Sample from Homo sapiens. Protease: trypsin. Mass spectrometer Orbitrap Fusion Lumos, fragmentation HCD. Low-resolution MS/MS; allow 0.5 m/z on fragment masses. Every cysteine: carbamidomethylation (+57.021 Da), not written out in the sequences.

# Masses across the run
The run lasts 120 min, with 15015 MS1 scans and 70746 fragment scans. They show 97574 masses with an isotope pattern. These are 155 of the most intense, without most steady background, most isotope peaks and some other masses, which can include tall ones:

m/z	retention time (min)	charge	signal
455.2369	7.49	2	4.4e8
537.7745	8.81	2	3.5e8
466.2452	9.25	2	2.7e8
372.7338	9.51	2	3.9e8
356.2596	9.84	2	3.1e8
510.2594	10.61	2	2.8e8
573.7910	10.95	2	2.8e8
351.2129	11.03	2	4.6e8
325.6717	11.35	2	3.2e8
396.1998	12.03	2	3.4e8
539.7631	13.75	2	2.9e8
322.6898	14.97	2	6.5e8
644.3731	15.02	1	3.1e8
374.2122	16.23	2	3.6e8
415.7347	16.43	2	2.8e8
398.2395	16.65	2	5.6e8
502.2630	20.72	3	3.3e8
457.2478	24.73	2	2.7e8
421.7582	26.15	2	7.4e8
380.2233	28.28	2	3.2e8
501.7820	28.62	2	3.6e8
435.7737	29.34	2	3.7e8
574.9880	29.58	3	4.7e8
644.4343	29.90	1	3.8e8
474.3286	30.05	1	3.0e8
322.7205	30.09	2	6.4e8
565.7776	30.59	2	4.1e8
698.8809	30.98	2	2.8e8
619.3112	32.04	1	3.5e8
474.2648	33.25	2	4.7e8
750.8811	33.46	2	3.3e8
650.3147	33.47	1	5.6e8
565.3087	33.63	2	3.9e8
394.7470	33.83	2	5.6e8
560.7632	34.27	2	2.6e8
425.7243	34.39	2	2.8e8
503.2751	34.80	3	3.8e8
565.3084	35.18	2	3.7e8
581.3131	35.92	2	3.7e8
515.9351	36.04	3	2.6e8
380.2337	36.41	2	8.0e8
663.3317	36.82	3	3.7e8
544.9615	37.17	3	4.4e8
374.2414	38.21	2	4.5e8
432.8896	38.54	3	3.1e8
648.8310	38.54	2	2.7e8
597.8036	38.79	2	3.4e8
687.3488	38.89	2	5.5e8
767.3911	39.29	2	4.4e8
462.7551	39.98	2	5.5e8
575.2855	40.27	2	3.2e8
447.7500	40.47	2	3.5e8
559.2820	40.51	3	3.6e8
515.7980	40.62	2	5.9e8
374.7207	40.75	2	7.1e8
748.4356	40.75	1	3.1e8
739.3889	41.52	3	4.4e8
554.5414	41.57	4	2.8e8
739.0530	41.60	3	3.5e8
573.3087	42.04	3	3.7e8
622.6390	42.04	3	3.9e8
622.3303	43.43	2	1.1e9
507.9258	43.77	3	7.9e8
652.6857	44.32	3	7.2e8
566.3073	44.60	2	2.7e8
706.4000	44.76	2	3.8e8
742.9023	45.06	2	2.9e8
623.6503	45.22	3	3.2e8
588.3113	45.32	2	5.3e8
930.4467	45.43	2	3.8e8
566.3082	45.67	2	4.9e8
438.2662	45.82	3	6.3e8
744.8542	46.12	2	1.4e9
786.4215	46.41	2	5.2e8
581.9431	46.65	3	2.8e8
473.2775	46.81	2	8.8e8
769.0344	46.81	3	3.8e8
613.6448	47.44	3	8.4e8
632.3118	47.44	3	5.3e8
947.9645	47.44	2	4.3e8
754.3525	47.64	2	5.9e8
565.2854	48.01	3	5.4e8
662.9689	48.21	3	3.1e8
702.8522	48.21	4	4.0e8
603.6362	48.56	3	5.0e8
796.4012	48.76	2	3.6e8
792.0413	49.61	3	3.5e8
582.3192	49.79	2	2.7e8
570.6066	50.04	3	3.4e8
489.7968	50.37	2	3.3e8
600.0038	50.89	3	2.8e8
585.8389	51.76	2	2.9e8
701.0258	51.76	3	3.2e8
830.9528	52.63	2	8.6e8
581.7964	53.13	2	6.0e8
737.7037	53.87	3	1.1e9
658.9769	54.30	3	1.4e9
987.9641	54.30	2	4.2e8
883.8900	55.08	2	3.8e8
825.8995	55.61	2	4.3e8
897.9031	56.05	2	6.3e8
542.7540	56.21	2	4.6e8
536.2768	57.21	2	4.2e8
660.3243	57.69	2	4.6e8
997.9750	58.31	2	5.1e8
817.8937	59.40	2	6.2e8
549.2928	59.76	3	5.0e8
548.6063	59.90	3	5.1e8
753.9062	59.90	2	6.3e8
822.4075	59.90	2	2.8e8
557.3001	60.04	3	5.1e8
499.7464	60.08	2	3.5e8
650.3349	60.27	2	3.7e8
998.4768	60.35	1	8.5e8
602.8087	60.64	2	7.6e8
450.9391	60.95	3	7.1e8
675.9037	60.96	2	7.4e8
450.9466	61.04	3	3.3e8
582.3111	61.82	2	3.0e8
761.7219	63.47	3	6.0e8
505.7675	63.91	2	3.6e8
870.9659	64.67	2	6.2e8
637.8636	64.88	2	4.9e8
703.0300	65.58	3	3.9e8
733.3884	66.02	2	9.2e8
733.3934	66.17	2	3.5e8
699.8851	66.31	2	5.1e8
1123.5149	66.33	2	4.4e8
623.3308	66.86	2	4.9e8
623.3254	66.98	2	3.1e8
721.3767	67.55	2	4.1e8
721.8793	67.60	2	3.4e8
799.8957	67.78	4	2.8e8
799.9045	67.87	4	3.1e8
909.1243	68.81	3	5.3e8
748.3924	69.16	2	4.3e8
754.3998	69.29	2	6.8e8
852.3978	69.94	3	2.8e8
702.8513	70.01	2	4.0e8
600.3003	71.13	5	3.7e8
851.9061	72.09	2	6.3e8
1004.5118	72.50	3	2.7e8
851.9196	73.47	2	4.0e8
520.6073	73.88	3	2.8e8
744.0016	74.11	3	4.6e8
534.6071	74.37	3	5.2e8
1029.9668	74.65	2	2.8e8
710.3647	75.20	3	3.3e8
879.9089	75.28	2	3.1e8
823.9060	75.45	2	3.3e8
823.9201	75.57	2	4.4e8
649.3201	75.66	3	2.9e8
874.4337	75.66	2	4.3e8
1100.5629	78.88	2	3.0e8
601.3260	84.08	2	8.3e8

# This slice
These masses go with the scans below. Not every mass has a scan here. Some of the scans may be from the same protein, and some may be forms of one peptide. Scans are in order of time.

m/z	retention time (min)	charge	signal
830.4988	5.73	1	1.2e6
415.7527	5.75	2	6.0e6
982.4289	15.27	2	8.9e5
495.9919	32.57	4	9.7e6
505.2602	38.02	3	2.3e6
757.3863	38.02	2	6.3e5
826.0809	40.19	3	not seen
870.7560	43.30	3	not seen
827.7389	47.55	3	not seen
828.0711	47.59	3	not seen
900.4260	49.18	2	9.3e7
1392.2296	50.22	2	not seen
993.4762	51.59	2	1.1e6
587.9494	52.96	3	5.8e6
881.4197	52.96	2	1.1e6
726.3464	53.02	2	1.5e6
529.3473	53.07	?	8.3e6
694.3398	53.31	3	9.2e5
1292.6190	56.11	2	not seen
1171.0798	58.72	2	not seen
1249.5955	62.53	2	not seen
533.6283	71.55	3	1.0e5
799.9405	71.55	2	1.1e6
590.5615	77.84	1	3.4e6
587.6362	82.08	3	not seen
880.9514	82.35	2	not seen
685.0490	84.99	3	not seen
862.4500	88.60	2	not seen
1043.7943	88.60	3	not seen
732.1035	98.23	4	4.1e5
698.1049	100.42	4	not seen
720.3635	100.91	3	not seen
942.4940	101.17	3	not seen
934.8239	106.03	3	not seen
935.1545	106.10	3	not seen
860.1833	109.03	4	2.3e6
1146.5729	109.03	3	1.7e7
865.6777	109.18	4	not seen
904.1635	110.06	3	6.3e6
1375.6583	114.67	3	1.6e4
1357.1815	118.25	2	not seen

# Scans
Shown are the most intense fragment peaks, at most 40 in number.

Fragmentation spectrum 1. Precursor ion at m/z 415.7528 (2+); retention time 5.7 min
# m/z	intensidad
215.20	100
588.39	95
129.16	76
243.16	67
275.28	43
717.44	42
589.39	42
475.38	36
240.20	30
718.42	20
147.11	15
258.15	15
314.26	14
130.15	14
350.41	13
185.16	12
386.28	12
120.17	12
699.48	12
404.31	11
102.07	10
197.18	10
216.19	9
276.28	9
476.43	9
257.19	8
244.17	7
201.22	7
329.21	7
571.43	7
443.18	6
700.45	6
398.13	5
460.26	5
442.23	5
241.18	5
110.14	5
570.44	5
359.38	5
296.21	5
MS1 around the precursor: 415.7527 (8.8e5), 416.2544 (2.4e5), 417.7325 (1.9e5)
Interpreted peaks: 129.16 = y1-H2O, 147.11 = y1, 215.20 = a2, 243.16 = b2, 257.19 = y2-H2O, 258.15 = y2-NH3, 275.28 = y2, 350.41 = y6-H2O^2+, 359.38 = y6^2+, 386.28 = y3-H2O, 404.31 = y3, 475.38 = y4, 476.43 = y4 iso1, 570.44 = y5-H2O, 571.43 = y5-NH3, 588.39 = y5, 589.39 = y5 iso1, 699.48 = y6-H2O, 717.44 = y6, 718.42 = y6 iso1
Best hit: LELAEKK
Reliability: very likely
Lower-ranked matches: none

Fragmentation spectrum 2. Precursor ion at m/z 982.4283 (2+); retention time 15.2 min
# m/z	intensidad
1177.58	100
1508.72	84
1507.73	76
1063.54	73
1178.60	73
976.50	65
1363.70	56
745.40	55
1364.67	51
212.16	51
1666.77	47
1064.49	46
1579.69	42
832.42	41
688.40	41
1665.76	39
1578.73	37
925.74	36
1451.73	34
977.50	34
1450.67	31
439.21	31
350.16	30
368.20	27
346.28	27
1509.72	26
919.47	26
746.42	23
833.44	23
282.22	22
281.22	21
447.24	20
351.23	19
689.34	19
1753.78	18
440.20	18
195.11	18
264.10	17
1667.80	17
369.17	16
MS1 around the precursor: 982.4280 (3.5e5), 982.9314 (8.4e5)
Interpreted peaks: 195.11 = b2-NH3, 212.16 = b2, 281.22 = b3-H2O, 282.22 = b3-NH3, 346.28 = y3, 368.20 = b4-H2O, 439.21 = b5-H2O, 447.24 = y4, 688.40 = y7, 689.34 = y7 iso1, 745.40 = y8, 746.42 = y8 iso1, 832.42 = y9, 919.47 = y10, 925.74 = y20^2+, 976.50 = y11, 977.50 = y11 iso1, 1063.54 = y12, 1064.49 = y12 iso1, 1177.58 = y13, 1178.60 = y13 iso1, 1363.70 = y14, 1364.67 = y14 iso1, 1450.67 = y15, 1451.73 = y15 iso1, 1507.73 = y16, 1508.72 = y16 iso1, 1578.73 = y17, 1579.69 = y17 iso1, 1665.76 = y18, 1666.77 = y18 iso1
Best hit: NPSSAGSWNSGSSGPGSTGNR
Reliability: near certain
Lower-ranked matches: none
Source protein: Fibrinogen alpha chain (FGA, P02671)

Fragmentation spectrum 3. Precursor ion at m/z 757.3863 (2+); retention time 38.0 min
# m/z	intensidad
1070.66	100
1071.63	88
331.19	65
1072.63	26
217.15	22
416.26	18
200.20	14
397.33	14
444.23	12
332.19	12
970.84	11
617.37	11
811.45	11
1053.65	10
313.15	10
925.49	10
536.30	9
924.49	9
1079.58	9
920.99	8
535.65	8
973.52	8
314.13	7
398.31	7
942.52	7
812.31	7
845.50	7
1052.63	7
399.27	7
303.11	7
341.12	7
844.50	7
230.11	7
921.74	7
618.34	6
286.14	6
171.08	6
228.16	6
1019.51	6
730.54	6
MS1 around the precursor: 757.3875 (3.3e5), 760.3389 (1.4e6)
Interpreted peaks: 217.15 = b2, 303.11 = a3, 313.15 = b3-H2O, 331.19 = b3, 397.33 = y3, 416.26 = a4, 444.23 = b4, 617.37 = y5, 730.54 = y6, 844.50 = y7, 973.52 = y8, 1052.63 = y9-H2O, 1053.65 = y9-NH3, 1070.66 = y9
Best hit: TDNLPENLGYHLK
Reliability: near certain
Lower-ranked matches: none
Source protein: AMP deaminase 1 (AMPD1, P23109)

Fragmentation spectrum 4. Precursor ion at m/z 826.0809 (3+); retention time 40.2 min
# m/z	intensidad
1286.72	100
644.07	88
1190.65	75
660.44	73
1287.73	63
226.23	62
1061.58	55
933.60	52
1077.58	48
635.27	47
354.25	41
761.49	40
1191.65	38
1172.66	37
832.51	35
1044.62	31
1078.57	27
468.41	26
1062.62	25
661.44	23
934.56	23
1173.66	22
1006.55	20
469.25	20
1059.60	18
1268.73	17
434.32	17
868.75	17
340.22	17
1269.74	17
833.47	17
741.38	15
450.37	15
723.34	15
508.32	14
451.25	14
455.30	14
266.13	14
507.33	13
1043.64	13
Interpreted peaks: 340.22 = b5, 434.32 = y4, 468.41 = b12^2+, 508.32 = b7-H2O, 644.07 = y12^2+ or b16^2+, 660.44 = y6, 661.44 = y6 iso1, 723.34 = b10-H2O, 741.38 = b10, 761.49 = y7, 832.51 = y8, 833.47 = y8 iso1, 868.75 = y17^2+, 933.60 = y9, 934.56 = y9 iso1, 1006.55 = b13, 1043.64 = y10-H2O, 1044.62 = y10-NH3, 1059.60 = b14-H2O, 1061.58 = y10, 1062.62 = y10 iso1, 1077.58 = b14, 1078.57 = b14 iso1, 1190.65 = b15, 1191.65 = b15 iso1, 1268.73 = y12-H2O, 1286.72 = y12
Best hit: GGGPAEGSAGPPAALPQQTATPETSVK
Reliability: near certain
Lower-ranked matches: none
Source protein: Myosin light chain kinase 2, skeletal/cardiac muscle (MYLK2, Q9H1R3)

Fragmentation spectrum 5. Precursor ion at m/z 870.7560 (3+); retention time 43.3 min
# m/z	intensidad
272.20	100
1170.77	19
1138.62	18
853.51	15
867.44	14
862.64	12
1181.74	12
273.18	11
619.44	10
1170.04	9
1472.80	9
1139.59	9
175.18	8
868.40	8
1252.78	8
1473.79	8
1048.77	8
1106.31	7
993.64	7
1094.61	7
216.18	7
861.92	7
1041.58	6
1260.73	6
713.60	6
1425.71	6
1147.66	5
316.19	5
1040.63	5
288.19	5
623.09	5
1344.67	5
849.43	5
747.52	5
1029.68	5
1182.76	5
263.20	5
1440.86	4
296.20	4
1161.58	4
Interpreted peaks: 175.18 = y1, 272.20 = y2, 619.44 = y11^2+, 1040.63 = b10, 1041.58 = y9, 1138.62 = y10, 1139.59 = y10 iso1, 1170.04 = b22^2+, 1472.80 = b14, 1473.79 = b14 iso1
Best hit: KPPSEASELTFEGVPMTHSPTDPR
Reliability: very likely
Lower-ranked matches: none
Source protein: Myosin light chain kinase 2, skeletal/cardiac muscle (MYLK2, Q9H1R3)

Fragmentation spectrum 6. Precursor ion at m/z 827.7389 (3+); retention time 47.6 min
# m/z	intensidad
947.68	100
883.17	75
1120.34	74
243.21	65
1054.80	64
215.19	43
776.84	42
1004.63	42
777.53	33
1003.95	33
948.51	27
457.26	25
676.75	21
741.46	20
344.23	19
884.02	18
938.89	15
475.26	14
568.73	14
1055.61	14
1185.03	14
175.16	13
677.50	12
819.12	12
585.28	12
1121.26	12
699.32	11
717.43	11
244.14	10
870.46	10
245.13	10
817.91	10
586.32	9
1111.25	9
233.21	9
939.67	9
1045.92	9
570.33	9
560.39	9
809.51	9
Interpreted peaks: 175.16 = y1, 215.19 = a2, 243.21 = b2, 457.26 = b4-H2O, 475.26 = b4, 560.39 = a5, 568.73 = y10^2+, 570.33 = b5-H2O, 585.28 = y6, 676.75 = y12^2+, 699.32 = b6-H2O, 717.43 = b6, 741.46 = y7, 776.84 = y14^2+, 870.46 = y8, 883.17 = y16^2+, 947.68 = y17^2+, 1003.95 = y18^2+, 1054.80 = y19^2+, 1111.25 = y20-H2O^2+, 1120.34 = y20^2+, 1185.03 = y21^2+
Best hit: LEMTLEIVAESEHEERPAGQGR
Reliability: near certain
Lower-ranked matches: none
Source protein: Dysferlin (DYSF, O75923)

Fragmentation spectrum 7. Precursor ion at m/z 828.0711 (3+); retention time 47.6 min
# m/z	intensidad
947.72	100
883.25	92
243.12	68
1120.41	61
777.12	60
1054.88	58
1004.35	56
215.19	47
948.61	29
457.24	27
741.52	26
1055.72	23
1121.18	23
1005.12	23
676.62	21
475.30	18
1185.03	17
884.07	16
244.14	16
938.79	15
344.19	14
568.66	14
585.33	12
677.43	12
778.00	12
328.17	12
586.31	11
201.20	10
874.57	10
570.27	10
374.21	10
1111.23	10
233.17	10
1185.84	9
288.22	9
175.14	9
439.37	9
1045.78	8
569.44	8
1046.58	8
Compared with scan 6, this peptide measures about 1.00 Da heavier. Recurring here: scan 6's y1, y14^2+, y16^2+, y17^2+, y18^2+, y19^2+, y20^2+ and y21^2+.
Interpreted peaks: 175.14 = y1, 215.19 = a2, 243.12 = b2, 344.19 = y3-NH3, 374.21 = b3, 457.24 = b4-H2O, 475.30 = b4, 570.27 = b5-H2O, 777.12 = y14^2+, 874.57 = y16-H2O^2+, 883.25 = y16^2+, 947.72 = y17^2+, 1004.35 = y18^2+, 1054.88 = y19^2+, 1120.41 = y20^2+, 1185.03 = y21^2+
Best hit: LEMTLEIVAESEHEERPAGQ(+0.98)GR
Reliability: likely
Lower-ranked matches: LEMTLEIVAESEHEERPAGQGR picked at isotope +1 (long shot)
Source protein: Dysferlin (DYSF, O75923), if the peptide is right

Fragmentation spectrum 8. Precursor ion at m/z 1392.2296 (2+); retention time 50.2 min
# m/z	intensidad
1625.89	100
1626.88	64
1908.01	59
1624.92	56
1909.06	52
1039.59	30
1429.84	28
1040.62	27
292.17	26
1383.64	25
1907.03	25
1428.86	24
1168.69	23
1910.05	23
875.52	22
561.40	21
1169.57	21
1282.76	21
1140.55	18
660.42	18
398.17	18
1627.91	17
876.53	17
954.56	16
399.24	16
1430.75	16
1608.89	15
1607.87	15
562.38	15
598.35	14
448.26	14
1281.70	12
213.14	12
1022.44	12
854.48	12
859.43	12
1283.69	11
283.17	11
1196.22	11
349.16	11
Interpreted peaks: 213.14 = b2, 398.17 = y3, 561.40 = b5, 598.35 = y5, 660.42 = b6, 854.48 = y7, 875.52 = b8, 954.56 = b9-H2O, 1039.59 = y9, 1140.55 = b11-NH3, 1168.69 = y10, 1169.57 = y10 iso1, 1281.70 = y11, 1428.86 = y12, 1607.87 = y14-NH3, 1608.89 = y14-NH3 iso1, 1624.92 = y14, 1907.03 = y17
Best hit: VIYQGVNTPGQPVFLEGQQQSLHNK picked at isotope +2
Reliability: very likely
Lower-ranked matches: none
Source protein: Isoform 4 of Myosin-binding protein C, slow-type (MYBPC1, Q00872-4) (or a close relative)

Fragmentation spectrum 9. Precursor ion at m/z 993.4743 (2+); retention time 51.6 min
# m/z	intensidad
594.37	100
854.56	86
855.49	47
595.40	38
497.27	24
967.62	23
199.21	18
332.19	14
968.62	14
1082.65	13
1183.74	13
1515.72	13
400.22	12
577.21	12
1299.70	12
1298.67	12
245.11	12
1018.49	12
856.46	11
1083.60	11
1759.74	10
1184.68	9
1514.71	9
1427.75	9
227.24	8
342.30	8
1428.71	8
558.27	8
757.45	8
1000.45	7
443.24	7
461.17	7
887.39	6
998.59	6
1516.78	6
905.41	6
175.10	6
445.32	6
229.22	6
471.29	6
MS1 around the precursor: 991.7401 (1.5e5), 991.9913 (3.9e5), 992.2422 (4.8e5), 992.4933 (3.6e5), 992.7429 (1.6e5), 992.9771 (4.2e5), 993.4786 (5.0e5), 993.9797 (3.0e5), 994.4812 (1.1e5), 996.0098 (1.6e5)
Interpreted peaks: 175.10 = y1, 199.21 = a2, 227.24 = b2, 342.30 = b3, 400.22 = y3, 443.24 = a4, 471.29 = b4, 497.27 = y4, 558.27 = b5, 594.37 = y5, 595.40 = y5 iso1, 757.45 = y6, 854.56 = y7, 855.49 = y7 iso1, 967.62 = y8, 968.62 = y8 iso1, 1000.45 = b9-H2O, 1018.49 = b9, 1082.65 = y9, 1083.60 = y9 iso1, 1183.74 = y10, 1184.68 = y10 iso1, 1298.67 = y11, 1299.70 = y11 iso1, 1427.75 = y12, 1428.71 = y12 iso1, 1514.71 = y13
Best hit: ILDESEDTDLPYPPPQR picked at isotope +1
Reliability: very likely
Lower-ranked matches: none
Source protein: Dysferlin (DYSF, O75923)

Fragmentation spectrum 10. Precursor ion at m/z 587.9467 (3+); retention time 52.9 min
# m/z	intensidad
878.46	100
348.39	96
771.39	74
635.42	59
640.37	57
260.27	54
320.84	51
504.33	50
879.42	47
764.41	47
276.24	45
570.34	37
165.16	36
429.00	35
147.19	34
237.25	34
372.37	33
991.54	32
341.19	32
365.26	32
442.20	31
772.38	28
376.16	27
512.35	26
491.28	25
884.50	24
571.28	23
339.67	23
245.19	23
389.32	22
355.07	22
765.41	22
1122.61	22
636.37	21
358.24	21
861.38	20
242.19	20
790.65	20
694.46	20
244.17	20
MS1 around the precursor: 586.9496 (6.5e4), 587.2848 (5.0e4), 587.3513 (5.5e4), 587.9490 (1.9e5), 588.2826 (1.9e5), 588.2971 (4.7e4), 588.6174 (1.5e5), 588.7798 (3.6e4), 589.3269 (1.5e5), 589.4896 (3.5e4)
Interpreted peaks: 147.19 = y1, 242.19 = y2-H2O, 260.27 = y2, 276.24 = b2, 320.84 = b5^2+, 358.24 = b3-NH3, 389.32 = y3, 504.33 = y4, 512.35 = b4, 635.42 = y5, 636.37 = y5 iso1, 640.37 = b5, 694.46 = y11^2+, 764.41 = y6, 765.41 = y6 iso1, 771.39 = b6, 772.38 = b6 iso1, 878.46 = y7, 879.42 = y7 iso1, 884.50 = b7, 991.54 = y8, 1122.61 = y9
Best hit: FQVHQMLNEMDELK
Reliability: near certain
Lower-ranked matches: none
Source protein: AMP deaminase 1 (AMPD1, P23109)

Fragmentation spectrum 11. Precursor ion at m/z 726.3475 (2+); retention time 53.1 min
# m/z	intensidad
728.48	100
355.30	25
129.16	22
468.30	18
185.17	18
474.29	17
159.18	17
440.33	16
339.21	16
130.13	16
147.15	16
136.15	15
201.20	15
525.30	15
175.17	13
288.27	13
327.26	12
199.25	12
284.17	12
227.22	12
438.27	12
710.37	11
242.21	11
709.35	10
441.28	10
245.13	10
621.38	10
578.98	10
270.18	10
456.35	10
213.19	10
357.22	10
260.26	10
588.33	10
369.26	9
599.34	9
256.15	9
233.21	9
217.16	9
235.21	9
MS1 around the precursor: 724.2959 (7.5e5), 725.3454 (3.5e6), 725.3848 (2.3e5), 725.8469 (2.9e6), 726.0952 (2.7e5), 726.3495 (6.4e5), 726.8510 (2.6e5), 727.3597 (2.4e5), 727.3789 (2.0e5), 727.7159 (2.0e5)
Interpreted peaks: no assignments
Best hit: none found

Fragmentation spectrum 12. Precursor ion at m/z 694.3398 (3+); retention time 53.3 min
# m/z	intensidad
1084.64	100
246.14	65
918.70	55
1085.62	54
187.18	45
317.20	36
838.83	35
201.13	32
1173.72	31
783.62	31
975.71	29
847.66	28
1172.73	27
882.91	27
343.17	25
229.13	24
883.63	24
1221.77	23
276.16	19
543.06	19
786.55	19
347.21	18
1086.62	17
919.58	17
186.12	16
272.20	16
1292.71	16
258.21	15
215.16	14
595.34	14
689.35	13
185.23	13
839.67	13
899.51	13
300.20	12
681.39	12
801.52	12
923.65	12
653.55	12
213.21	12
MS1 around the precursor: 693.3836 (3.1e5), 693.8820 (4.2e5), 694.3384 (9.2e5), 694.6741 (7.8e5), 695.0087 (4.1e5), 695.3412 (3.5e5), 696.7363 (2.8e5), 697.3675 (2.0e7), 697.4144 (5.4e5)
Interpreted peaks: 229.13 = b2-NH3, 246.14 = b2, 258.21 = y2-H2O, 276.16 = y2, 300.20 = b3-NH3, 317.20 = b3, 347.21 = y3, 543.06 = y9^2+, 783.62 = y13^2+, 801.52 = y7, 847.66 = y14^2+, 882.91 = y15^2+, 918.70 = y16^2+, 975.71 = y17^2+, 1084.64 = y9, 1085.62 = y9 iso1, 1221.77 = y10, 1292.71 = y11
Best hit: MNAAQCLAHPWLNNLAEK
Reliability: near certain
Lower-ranked matches: none
Source protein: Myosin light chain kinase 2, skeletal/cardiac muscle (MYLK2, Q9H1R3)

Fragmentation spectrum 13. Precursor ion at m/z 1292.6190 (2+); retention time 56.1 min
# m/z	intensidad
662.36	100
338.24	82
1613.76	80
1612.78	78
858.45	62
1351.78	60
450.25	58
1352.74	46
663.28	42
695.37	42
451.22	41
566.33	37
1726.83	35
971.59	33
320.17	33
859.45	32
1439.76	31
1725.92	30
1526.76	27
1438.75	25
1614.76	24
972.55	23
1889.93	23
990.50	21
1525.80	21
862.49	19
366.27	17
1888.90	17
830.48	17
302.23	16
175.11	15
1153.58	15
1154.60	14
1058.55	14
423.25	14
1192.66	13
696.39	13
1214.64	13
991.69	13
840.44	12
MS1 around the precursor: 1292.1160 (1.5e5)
Interpreted peaks: 175.11 = y1, 320.17 = b3-H2O, 338.24 = b3, 423.25 = a4, 450.25 = y3, 566.33 = b5, 662.36 = y5, 663.28 = y5 iso1, 695.37 = b6, 696.39 = b6 iso1, 830.48 = a7, 840.44 = b7-H2O, 858.45 = b7, 859.45 = b7 iso1, 862.49 = y7, 971.59 = b8, 990.50 = y8, 991.69 = y8 iso1, 1058.55 = b9, 1153.58 = y9, 1214.64 = b11-H2O, 1351.78 = y11, 1352.74 = y11 iso1, 1438.75 = y12, 1525.80 = y13, 1612.78 = y14, 1613.76 = y14 iso1, 1725.92 = y15, 1726.83 = y15 iso1, 1888.90 = y16, 1889.93 = y16 iso1
Best hit: LSHIDEYISSSPTYQTVPDFQR picked at isotope +1
Reliability: likely
Lower-ranked matches: LSHIDEYISSSPTYQ(+0.98)TVPDFQR (long shot)
A deamidated peptide is hard to tell from a heavier isotope of the unmodified one.
Source protein: AMP deaminase 1 (AMPD1, P23109)

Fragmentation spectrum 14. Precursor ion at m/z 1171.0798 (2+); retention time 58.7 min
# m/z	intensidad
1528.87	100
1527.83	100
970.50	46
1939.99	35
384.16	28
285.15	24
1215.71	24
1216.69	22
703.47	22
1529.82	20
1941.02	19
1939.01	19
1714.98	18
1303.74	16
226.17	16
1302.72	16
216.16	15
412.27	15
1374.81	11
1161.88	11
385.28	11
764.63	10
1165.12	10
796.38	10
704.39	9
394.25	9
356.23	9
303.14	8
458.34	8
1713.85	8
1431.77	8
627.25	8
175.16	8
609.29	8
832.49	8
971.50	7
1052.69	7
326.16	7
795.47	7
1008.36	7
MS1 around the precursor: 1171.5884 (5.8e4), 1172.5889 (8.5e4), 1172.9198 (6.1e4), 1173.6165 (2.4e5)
Interpreted peaks: 175.16 = y1, 216.16 = b2, 285.15 = b3-H2O, 303.14 = b3, 384.16 = b4-H2O, 609.29 = b7-H2O, 627.25 = b7, 703.47 = y7, 704.39 = y7 iso1, 795.47 = b8-H2O, 796.38 = b8-NH3, 832.49 = y8, 970.50 = y20^2+, 1216.69 = y12, 1303.74 = y13, 1374.81 = y14, 1431.77 = y15, 1528.87 = y16, 1529.82 = y16 iso1, 1714.98 = y17, 1939.99 = y20, 1941.02 = y20 iso1
Best hit: SQSVPGAWPGASPLSSQ(+0.98)PLSGSSR
Reliability: very likely
Lower-ranked matches: none
Source protein: Tensin-1 (TNS1, Q9HBL0)

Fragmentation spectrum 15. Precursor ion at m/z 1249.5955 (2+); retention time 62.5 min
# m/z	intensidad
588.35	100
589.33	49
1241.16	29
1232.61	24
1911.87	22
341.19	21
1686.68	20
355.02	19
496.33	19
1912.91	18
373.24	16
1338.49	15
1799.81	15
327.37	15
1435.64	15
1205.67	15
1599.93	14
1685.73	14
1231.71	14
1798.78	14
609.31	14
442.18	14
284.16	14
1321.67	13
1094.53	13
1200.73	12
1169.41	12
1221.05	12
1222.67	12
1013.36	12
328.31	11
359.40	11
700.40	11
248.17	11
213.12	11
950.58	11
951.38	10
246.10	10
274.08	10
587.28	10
Interpreted peaks: 246.10 = a3, 274.08 = b3, 284.16 = y2, 355.02 = b4-H2O, 373.24 = b4, 587.28 = b6, 700.40 = b7, 950.58 = y8, 1094.53 = y10, 1222.67 = y11, 1321.67 = y12, 1435.64 = y13, 1685.73 = y15, 1798.78 = y16, 1799.81 = y16 iso1, 1911.87 = y17, 1912.91 = y17 iso1
Best hit: ADSVVDLLSYNVQGSGETTYDHK
Reliability: very likely
Lower-ranked matches: none
Source protein: Apolipoprotein B-100 (APOB, P04114)

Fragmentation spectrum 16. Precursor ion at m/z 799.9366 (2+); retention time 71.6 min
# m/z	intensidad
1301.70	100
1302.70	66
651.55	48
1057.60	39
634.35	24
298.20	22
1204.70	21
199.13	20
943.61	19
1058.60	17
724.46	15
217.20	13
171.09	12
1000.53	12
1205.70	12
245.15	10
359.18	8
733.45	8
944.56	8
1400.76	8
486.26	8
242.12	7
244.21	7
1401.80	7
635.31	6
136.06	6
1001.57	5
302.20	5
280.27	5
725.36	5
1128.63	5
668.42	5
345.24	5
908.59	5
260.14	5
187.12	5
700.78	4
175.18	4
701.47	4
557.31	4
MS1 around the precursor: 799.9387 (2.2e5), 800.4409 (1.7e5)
Interpreted peaks: 171.09 = a2, 175.18 = y1, 199.13 = b2, 280.27 = b3-H2O, 298.20 = b3, 634.35 = y6, 635.31 = y6 iso1, 651.55 = y13^2+, 700.78 = y14^2+, 733.45 = y7, 943.61 = y9, 944.56 = y9 iso1, 1000.53 = y10, 1001.57 = y10 iso1, 1057.60 = y11, 1058.60 = y11 iso1, 1204.70 = y12, 1205.70 = y12 iso1, 1301.70 = y13, 1302.70 = y13 iso1, 1400.76 = y14, 1401.80 = y14 iso1
Best hit: TPVPFGGPLVGGTFPR
Reliability: near certain
Lower-ranked matches: none
Source protein: Myozenin-3 (MYOZ3, Q8TDC0)

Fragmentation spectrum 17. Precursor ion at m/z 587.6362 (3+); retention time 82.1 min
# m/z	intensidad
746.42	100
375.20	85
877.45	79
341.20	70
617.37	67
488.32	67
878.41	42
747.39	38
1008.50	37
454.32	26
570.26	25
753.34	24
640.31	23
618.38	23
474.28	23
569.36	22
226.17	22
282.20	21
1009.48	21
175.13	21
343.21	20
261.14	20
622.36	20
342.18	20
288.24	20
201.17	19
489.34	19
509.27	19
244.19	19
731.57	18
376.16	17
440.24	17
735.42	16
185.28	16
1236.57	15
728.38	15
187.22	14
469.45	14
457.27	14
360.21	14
Interpreted peaks: 175.13 = y1, 201.17 = b2, 282.20 = b3-H2O, 288.24 = y2, 375.20 = y3, 376.16 = y3 iso1, 488.32 = y4, 489.34 = y4 iso1, 617.37 = y5, 618.38 = y5 iso1, 622.36 = b6-H2O, 640.31 = b6, 728.38 = y6-H2O or b13-H2O^2+, 731.57 = y12^2+, 735.42 = b7-H2O, 746.42 = y6, 747.39 = y6 iso1, 753.34 = b7, 877.45 = y7, 878.41 = y7 iso1, 1008.50 = y8, 1009.48 = y8 iso1, 1236.57 = y10
Best hit: LSVPQDLMMEELSLR
Reliability: near certain
Lower-ranked matches: none
Source protein: Myozenin-3 (MYOZ3, Q8TDC0)

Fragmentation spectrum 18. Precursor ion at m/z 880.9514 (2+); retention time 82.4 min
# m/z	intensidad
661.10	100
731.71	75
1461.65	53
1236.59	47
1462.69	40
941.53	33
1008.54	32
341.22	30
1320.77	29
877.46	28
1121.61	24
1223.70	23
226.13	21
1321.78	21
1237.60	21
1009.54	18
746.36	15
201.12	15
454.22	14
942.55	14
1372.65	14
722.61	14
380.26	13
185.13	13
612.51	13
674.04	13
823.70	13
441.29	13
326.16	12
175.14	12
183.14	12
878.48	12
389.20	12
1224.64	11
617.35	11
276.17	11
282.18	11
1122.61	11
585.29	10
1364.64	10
Same neutral mass as scan 17, at another charge and at about the same time. Shared peaks include that scan's b2, y1, y5, y6, y7, y8, y10 and y12^2+.
Interpreted peaks: 175.14 = y1, 183.14 = b2-H2O, 201.12 = b2, 282.18 = b3-H2O, 380.26 = b4-NH3, 617.35 = y5, 674.04 = y11-H2O^2+, 731.71 = y12^2+, 746.36 = y6, 877.46 = y7, 878.48 = y7 iso1, 1008.54 = y8, 1009.54 = y8 iso1, 1121.61 = y9, 1122.61 = y9 iso1, 1236.59 = y10, 1237.60 = y10 iso1, 1364.64 = y11, 1461.65 = y12, 1462.69 = y12 iso1
Best hit: LSVPQDLMMEELSLR
Reliability: near certain
Lower-ranked matches: none
Source protein: Myozenin-3 (MYOZ3, Q8TDC0)

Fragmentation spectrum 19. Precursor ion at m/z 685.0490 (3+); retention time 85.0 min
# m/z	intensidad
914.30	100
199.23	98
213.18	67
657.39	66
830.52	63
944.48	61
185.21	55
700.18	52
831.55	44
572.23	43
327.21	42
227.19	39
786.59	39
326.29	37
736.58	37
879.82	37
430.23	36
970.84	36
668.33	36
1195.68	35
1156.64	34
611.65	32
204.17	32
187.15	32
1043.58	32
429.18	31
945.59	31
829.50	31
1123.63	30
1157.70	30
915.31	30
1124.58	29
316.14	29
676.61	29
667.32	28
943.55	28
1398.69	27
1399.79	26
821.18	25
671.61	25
Interpreted peaks: 199.23 = a2, 204.17 = y2, 227.19 = b2, 430.23 = y4, 671.61 = y6 or y12^2+, 700.18 = y13^2+, 786.59 = y7, 821.18 = y15^2+, 914.30 = y17^2+, 970.84 = y18^2+, 1123.63 = y10, 1398.69 = y13, 1399.79 = y13 iso1
Best hit: ILGEELGFASLHDLQLLGK
Reliability: near certain
Lower-ranked matches: none
Source protein: Apolipoprotein B-100 (APOB, P04114)

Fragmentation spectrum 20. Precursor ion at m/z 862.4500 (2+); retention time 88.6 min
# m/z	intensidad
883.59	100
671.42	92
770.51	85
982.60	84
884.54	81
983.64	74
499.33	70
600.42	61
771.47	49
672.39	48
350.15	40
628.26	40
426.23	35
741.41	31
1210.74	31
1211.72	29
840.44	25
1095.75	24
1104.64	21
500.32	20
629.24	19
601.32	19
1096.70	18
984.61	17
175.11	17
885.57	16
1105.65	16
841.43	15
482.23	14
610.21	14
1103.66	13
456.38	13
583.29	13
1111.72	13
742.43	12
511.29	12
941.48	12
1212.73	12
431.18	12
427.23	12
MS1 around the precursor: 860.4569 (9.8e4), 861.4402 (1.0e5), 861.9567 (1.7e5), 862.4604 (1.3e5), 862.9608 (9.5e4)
Interpreted peaks: 175.11 = y1 or a2, 350.15 = b3, 482.23 = y4-H2O, 500.32 = y4, 583.29 = y5-H2O, 601.32 = y5, 610.21 = b5-H2O, 628.26 = b5, 629.24 = b5 iso1, 672.39 = y6, 741.41 = b6, 742.43 = b6 iso1, 771.47 = y7, 840.44 = b7, 841.43 = b7 iso1, 884.54 = y8, 885.57 = y8 iso1, 983.64 = y9, 984.61 = y9 iso1, 1096.70 = y10, 1211.72 = y11, 1212.73 = y11 iso1
Best hit: SDFYDIVLVATPLN(+0.98)R
Reliability: long shot
Lower-ranked matches: SDFYDIVLVATPLNR picked at isotope +1 (long shot)
A deamidated peptide is hard to tell from a heavier isotope of the unmodified one.
Source protein: Prenylcysteine oxidase 1 (PCYOX1, Q9UHG3), if the peptide is right

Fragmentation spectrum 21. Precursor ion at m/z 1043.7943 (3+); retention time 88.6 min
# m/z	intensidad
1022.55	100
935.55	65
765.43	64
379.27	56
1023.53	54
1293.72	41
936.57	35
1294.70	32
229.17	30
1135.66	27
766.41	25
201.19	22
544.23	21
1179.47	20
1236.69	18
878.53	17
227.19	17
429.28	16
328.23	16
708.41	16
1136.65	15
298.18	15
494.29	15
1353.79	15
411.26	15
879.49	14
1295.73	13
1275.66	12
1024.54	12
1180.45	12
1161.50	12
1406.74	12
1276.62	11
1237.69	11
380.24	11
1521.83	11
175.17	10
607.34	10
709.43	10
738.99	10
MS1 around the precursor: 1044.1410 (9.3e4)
Interpreted peaks: 175.17 = y1, 201.19 = a2, 229.17 = b2, 328.23 = b3, 379.27 = y3, 380.24 = y3 iso1, 411.26 = b4-H2O, 429.28 = b4, 494.29 = y4, 607.34 = y5, 708.41 = y6, 738.99 = b14^2+, 765.43 = y7, 766.41 = y7 iso1, 878.53 = y8, 935.55 = y9, 936.57 = y9 iso1, 1022.55 = y10, 1023.53 = y10 iso1, 1135.66 = y11, 1136.65 = y11 iso1, 1161.50 = b11-H2O, 1179.47 = b11, 1180.45 = b11 iso1, 1236.69 = y12, 1237.69 = y12 iso1, 1275.66 = y13-H2O, 1293.72 = y13, 1294.70 = y13 iso1, 1406.74 = y14, 1521.83 = y15
Best hit: EVVTSEDGSDCPEAMDLGTLSGIGTLDGFR picked at isotope +1
Reliability: long shot
Lower-ranked matches: none
Source protein: Fibrinogen alpha chain (FGA, P02671), if the peptide is right

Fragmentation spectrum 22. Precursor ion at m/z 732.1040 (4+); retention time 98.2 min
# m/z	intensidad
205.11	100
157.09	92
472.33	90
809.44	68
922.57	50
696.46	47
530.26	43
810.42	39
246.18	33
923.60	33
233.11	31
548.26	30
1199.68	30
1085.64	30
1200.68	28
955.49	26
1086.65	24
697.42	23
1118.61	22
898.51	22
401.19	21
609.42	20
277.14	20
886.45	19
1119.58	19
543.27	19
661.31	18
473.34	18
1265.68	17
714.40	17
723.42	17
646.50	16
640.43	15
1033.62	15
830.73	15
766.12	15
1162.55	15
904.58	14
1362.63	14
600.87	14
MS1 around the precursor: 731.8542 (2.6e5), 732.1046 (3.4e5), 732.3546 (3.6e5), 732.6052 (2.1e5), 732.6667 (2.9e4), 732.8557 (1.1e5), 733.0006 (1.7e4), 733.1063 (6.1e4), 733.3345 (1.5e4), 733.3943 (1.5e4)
Interpreted peaks: 205.11 = a2, 233.11 = b2, 246.18 = y2, 472.33 = y4, 473.34 = y4 iso1, 543.27 = y9^2+, 609.42 = y5, 696.46 = y6, 697.42 = y6 iso1, 766.12 = y13^2+, 809.44 = y7, 810.42 = y7 iso1, 830.73 = y14^2+, 898.51 = y22^3+, 922.57 = y8, 923.60 = y8 iso1, 955.49 = b8, 1085.64 = y9, 1086.65 = y9 iso1, 1118.61 = b9, 1119.58 = b9 iso1, 1199.68 = y10, 1200.68 = y10 iso1, 1265.68 = b10
Best hit: TMETLHLEYFEEAMNYLLSHPEVK picked at isotope +1
Reliability: toss-up
Lower-ranked matches: TMETLHLEYFEEAMN(+0.98)YLLSHPEVK (long shot)
A deamidated peptide is hard to tell from a heavier isotope of the unmodified one.
Source protein: Acyl-coenzyme A thioesterase 2, mitochondrial (ACOT2, P49753)

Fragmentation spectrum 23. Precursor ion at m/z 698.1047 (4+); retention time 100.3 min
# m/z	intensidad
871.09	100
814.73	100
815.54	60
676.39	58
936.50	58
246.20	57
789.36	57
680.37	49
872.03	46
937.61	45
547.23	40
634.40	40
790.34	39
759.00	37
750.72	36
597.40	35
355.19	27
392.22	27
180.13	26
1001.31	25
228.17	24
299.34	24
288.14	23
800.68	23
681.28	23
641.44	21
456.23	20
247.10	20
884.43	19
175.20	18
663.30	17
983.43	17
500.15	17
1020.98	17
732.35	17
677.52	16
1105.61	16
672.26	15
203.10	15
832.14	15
Interpreted peaks: 175.20 = y1, 228.17 = y2-H2O, 246.20 = y2, 392.22 = b3, 547.23 = y4, 676.39 = y5, 677.52 = y5 iso1, 750.72 = b13^2+, 789.36 = y6, 814.73 = b14^2+, 871.09 = b15^2+, 936.50 = y7, 1001.31 = b17^2+
Best hit: YDIMHLRPMGDLGQLLFLEWDAR
Reliability: very likely
Lower-ranked matches: none

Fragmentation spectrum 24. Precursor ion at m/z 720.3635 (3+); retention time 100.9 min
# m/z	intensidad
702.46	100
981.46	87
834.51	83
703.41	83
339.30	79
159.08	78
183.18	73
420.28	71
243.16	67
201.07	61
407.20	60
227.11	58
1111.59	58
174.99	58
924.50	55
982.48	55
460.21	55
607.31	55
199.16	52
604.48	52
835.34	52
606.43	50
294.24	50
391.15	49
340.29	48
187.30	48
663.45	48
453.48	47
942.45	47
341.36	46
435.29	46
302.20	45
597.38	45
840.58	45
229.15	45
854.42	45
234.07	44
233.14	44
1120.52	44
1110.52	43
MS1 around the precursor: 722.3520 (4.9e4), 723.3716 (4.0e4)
Interpreted peaks: 159.08 = Imm-W, 199.16 = a2, 227.11 = b2, 234.07 = y2, 420.28 = y3, 435.29 = b4-H2O, 453.48 = b4, 606.43 = y4, 663.45 = b6 or b11^2+, 834.51 = y6, 835.34 = y6 iso1, 981.46 = y7, 982.48 = y7 iso1, 1110.52 = y8
Best hit: EPLIPIQEEEFIDWWSK
Reliability: near certain
Lower-ranked matches: none
Source protein: Dysferlin (DYSF, O75923)

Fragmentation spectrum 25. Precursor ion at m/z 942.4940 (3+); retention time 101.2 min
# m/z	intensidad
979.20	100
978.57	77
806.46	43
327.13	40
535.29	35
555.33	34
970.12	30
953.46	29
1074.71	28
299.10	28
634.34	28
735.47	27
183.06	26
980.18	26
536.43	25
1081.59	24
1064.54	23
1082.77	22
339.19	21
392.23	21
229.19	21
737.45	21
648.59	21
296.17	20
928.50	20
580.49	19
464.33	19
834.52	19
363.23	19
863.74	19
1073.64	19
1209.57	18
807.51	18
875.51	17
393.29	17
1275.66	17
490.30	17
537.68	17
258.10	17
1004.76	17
Interpreted peaks: 258.10 = y2-H2O, 299.10 = a2, 327.13 = b2, 363.23 = y3, 464.33 = y4, 535.29 = y5, 555.33 = b4, 735.47 = y7, 806.46 = y8, 807.51 = y8 iso1, 953.46 = y9, 978.57 = y18^2+, 1064.54 = b9, 1081.59 = y10, 1209.57 = y11, 1275.66 = b23^2+
Best hit: YYLDITTPPTPLQLQQFASLATSEK
Reliability: near certain
Lower-ranked matches: none
Source protein: Nitric oxide synthase 1 (NOS1, P29475)

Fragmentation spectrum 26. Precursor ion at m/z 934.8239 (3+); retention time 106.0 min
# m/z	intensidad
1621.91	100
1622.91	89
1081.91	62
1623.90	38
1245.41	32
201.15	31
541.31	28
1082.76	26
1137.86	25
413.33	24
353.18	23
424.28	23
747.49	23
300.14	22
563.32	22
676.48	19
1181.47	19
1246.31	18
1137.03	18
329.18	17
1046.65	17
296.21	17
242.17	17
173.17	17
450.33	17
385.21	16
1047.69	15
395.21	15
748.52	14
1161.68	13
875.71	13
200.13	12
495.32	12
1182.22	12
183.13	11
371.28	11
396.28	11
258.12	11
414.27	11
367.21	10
Interpreted peaks: 173.17 = a2, 183.13 = b2-H2O, 201.15 = b2, 296.21 = b3-H2O, 353.18 = b4-H2O, 371.28 = b4, 424.28 = b5-H2O, 450.33 = y3, 495.32 = b6-H2O, 563.32 = y4, 676.48 = y5, 747.49 = y6, 748.52 = y6 iso1, 875.71 = y14^2+, 1046.65 = y8, 1081.91 = y18^2+, 1161.68 = y9, 1245.41 = y22^2+, 1621.91 = y13, 1622.91 = y13 iso1
Best hit: EALGAAQPDSLKPYAEDIWALLFQR
Reliability: near certain
Lower-ranked matches: none
Source protein: Cullin-associated NEDD8-dissociated protein 2 (CAND2, O75155)

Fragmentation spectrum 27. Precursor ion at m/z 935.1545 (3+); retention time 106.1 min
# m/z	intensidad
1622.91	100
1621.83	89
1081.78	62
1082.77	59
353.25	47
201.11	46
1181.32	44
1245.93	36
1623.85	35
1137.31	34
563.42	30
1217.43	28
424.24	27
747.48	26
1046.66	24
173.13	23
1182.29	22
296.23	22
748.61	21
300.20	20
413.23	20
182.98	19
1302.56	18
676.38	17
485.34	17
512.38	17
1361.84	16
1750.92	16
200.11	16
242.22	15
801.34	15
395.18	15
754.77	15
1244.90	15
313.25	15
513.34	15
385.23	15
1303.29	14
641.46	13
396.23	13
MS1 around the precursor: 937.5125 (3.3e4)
Interpreted peaks: 173.13 = a2, 201.11 = b2, 296.23 = b3-H2O, 353.25 = b4-H2O, 424.24 = b5-H2O, 485.34 = a6, 563.42 = y4, 641.46 = b7, 676.38 = y5, 747.48 = y6, 1046.66 = y8, 1081.78 = y18^2+, 1181.32 = y20^2+, 1361.84 = y11, 1621.83 = y13, 1622.91 = y13 iso1
Best hit: EALGAAQPDSLKPYAEDIWALLFQR picked at isotope +1
Reliability: very likely
Lower-ranked matches: none
Source protein: Cullin-associated NEDD8-dissociated protein 2 (CAND2, O75155)

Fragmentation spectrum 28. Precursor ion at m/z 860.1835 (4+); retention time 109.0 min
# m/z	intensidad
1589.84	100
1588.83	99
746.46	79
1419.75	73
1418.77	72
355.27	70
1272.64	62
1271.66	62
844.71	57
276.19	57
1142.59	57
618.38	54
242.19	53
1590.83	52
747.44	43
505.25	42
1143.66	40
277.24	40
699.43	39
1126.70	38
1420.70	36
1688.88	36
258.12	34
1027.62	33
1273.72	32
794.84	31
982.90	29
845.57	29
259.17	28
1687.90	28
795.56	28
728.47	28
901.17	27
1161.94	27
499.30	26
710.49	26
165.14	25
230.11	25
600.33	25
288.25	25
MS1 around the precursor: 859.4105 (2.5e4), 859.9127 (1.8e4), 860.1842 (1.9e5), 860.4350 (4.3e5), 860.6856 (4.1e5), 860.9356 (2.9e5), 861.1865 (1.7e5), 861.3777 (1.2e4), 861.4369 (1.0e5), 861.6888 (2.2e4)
Interpreted peaks: 276.19 = b2, 355.27 = y3, 505.25 = b5, 600.33 = b6-H2O, 618.38 = b6, 699.43 = y6, 728.47 = b8-H2O, 746.46 = b8, 747.44 = b8 iso1, 844.71 = y15^2+, 901.17 = y16^2+, 982.90 = y17^2+, 1027.62 = y9, 1142.59 = y10, 1143.66 = y10 iso1, 1161.94 = y21^2+, 1271.66 = y11, 1272.64 = y11 iso1, 1418.77 = y12, 1419.75 = y12 iso1, 1588.83 = y14, 1589.84 = y14 iso1, 1687.90 = y15, 1688.88 = y15 iso1
Best hit: FQSAAIGALQEASEAYLVGLFEDTNLCAIHAK
Reliability: very likely
Lower-ranked matches: none
Source protein: Histone H3.3 (H3-3A, P84243)

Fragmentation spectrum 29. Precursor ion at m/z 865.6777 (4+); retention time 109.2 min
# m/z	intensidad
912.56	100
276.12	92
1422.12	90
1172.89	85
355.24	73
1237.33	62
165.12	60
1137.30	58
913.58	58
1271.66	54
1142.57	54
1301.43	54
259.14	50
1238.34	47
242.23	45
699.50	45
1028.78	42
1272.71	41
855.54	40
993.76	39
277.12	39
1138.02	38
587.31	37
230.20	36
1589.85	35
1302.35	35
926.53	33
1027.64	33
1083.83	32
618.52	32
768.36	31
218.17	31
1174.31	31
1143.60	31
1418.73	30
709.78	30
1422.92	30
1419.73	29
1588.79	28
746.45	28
Interpreted peaks: no assignments
Best hit: unknown

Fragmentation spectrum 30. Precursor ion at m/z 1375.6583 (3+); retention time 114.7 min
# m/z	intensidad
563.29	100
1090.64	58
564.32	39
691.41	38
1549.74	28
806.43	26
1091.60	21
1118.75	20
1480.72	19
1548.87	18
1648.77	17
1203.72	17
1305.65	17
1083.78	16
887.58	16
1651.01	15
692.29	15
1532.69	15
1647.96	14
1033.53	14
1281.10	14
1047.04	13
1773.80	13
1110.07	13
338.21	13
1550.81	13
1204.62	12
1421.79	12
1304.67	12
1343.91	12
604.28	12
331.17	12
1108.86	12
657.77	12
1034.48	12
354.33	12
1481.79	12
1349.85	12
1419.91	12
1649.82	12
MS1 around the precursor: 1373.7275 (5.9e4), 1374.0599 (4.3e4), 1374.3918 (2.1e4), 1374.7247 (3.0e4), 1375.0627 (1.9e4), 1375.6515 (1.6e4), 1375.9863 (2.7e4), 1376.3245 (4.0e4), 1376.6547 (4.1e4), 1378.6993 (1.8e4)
Interpreted peaks: 338.21 = y2, 563.29 = y4, 564.32 = y4 iso1, 604.28 = b5, 691.41 = y5, 692.29 = y5 iso1, 806.43 = y6, 1033.53 = y8, 1090.64 = y9, 1091.60 = y9 iso1, 1203.72 = y10, 1204.62 = y10 iso1, 1304.67 = y11, 1349.85 = b12, 1419.91 = y12, 1480.72 = b13, 1481.79 = b13 iso1, 1548.87 = y13, 1647.96 = y14, 1648.77 = y14 iso1
Best hit: HLPQQPTLSDMTMYEMNFSLLVEDTLGNIDQPQYR
Reliability: very likely
Lower-ranked matches: none
Source protein: Phosphorylase b kinase regulatory subunit beta (PHKB, Q93100)

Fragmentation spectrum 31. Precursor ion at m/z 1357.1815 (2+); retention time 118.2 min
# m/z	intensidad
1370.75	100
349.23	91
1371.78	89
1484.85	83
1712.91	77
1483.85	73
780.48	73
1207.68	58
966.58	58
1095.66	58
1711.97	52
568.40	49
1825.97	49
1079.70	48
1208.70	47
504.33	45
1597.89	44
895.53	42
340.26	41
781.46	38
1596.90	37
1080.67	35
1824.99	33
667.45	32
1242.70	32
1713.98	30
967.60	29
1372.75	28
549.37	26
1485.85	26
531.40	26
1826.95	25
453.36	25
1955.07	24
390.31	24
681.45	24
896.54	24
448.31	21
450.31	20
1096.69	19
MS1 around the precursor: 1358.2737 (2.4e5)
Interpreted peaks: 349.23 = b3, 390.31 = y4, 448.31 = b4, 504.33 = y5, 531.40 = b5-H2O, 549.37 = b5, 667.45 = y6, 780.48 = y7, 781.46 = y7 iso1, 895.53 = y8, 896.54 = y8 iso1, 966.58 = y9, 967.60 = y9 iso1, 1079.70 = y10, 1080.67 = y10 iso1, 1208.70 = y11, 1371.78 = y12, 1372.75 = y12 iso1, 1484.85 = y13, 1485.85 = y13 iso1, 1597.89 = y14, 1712.91 = y15, 1713.98 = y15 iso1, 1825.97 = y16, 1826.95 = y16 iso1, 1955.07 = y17
Best hit: YGQVTPLEIDILYQ(+0.98)LADLYNASGR
Reliability: likely
Lower-ranked matches: YGQVTPLEIDILYQLADLYNASGR picked at isotope +1 (long shot)
A deamidated peptide is hard to tell from a heavier isotope of the unmodified one.
Source protein: Electrogenic aspartate/glutamate antiporter SLC25A12, mitochondrial (SLC25A12, O75746)

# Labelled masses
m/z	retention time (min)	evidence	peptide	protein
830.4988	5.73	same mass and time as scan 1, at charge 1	LELAEKK	-
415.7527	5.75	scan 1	LELAEKK	-
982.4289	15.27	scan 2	NPSSAGSWNSGSSGPGSTGNR	FGA
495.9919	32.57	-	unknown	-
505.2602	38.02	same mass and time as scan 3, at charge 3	TDNLPENLGYHLK	AMPD1
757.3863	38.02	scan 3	TDNLPENLGYHLK	AMPD1
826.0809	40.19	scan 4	GGGPAEGSAGPPAALPQQTATPETSVK	MYLK2
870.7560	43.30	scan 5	KPPSEASELTFEGVPMTHSPTDPR	MYLK2
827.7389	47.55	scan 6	LEMTLEIVAESEHEERPAGQGR	DYSF
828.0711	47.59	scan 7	LEMTLEIVAESEHEERPAGQ(+0.98)GR (uncertain)	DYSF, if the peptide is right
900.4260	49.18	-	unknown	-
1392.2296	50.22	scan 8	VIYQGVNTPGQPVFLEGQQQSLHNK picked at isotope +2	MYBPC1 (or a close relative)
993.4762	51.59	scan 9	ILDESEDTDLPYPPPQR picked at isotope +1	DYSF
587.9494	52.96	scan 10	FQVHQMLNEMDELK	AMPD1
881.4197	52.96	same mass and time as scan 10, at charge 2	FQVHQMLNEMDELK	AMPD1
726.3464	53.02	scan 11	unknown	-
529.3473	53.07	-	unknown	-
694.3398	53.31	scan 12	MNAAQCLAHPWLNNLAEK	MYLK2
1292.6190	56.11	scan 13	LSHIDEYISSSPTYQTVPDFQR picked at isotope +1 (uncertain)	AMPD1
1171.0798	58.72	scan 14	SQSVPGAWPGASPLSSQ(+0.98)PLSGSSR	TNS1
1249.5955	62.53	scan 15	ADSVVDLLSYNVQGSGETTYDHK	APOB
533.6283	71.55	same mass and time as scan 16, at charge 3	TPVPFGGPLVGGTFPR	MYOZ3
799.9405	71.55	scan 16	TPVPFGGPLVGGTFPR	MYOZ3
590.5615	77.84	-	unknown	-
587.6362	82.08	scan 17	LSVPQDLMMEELSLR	MYOZ3
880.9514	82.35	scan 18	LSVPQDLMMEELSLR	MYOZ3
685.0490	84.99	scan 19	ILGEELGFASLHDLQLLGK	APOB
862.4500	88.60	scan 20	SDFYDIVLVATPLN(+0.98)R (only a guess)	PCYOX1, if the peptide is right
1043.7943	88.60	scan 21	EVVTSEDGSDCPEAMDLGTLSGIGTLDGFR picked at isotope +1 (only a guess)	FGA, if the peptide is right
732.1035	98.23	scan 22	TMETLHLEYFEEAMNYLLSHPEVK picked at isotope +1 (uncertain)	ACOT2
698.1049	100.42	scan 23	YDIMHLRPMGDLGQLLFLEWDAR	-
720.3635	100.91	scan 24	EPLIPIQEEEFIDWWSK	DYSF
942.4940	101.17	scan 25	YYLDITTPPTPLQLQQFASLATSEK	NOS1
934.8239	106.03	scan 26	EALGAAQPDSLKPYAEDIWALLFQR	CAND2
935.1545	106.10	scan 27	EALGAAQPDSLKPYAEDIWALLFQR picked at isotope +1	CAND2
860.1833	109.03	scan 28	FQSAAIGALQEASEAYLVGLFEDTNLCAIHAK	H3-3A
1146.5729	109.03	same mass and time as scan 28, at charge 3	FQSAAIGALQEASEAYLVGLFEDTNLCAIHAK	H3-3A
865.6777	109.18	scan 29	unknown	-
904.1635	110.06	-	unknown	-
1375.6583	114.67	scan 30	HLPQQPTLSDMTMYEMNFSLLVEDTLGNIDQPQYR	PHKB
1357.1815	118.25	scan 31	YGQVTPLEIDILYQ(+0.98)LADLYNASGR (uncertain)	SLC25A12

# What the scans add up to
- Scans 3, 10 and 13: 3 peptides of AMP deaminase 1 (AMPD1, P23109). These scans cover residues 96-117, 197-209 and 271-284 of its 747 residues.
- Scans 4, 5 and 12: 3 peptides of Myosin light chain kinase 2, skeletal/cardiac muscle (MYLK2, Q9H1R3). These scans cover residues 83-109, 166-189 and 529-546 of its 596 residues.
- Scans 6, 9 and 24: 3 peptides of Dysferlin (DYSF, O75923). These scans cover residues 1298-1314, 1464-1480 and 1985-2006 of its 2080 residues. Scan 7 may belong here too.
- Scans 15 and 19: 2 peptides of Apolipoprotein B-100 (APOB, P04114). These scans cover residues 779-797 and 1393-1415 of its 4563 residues.
- Scans 16, 17 and 18: 2 peptides of Myozenin-3 (MYOZ3, Q8TDC0). These scans cover residues 30-44 and 197-212 of its 251 residues.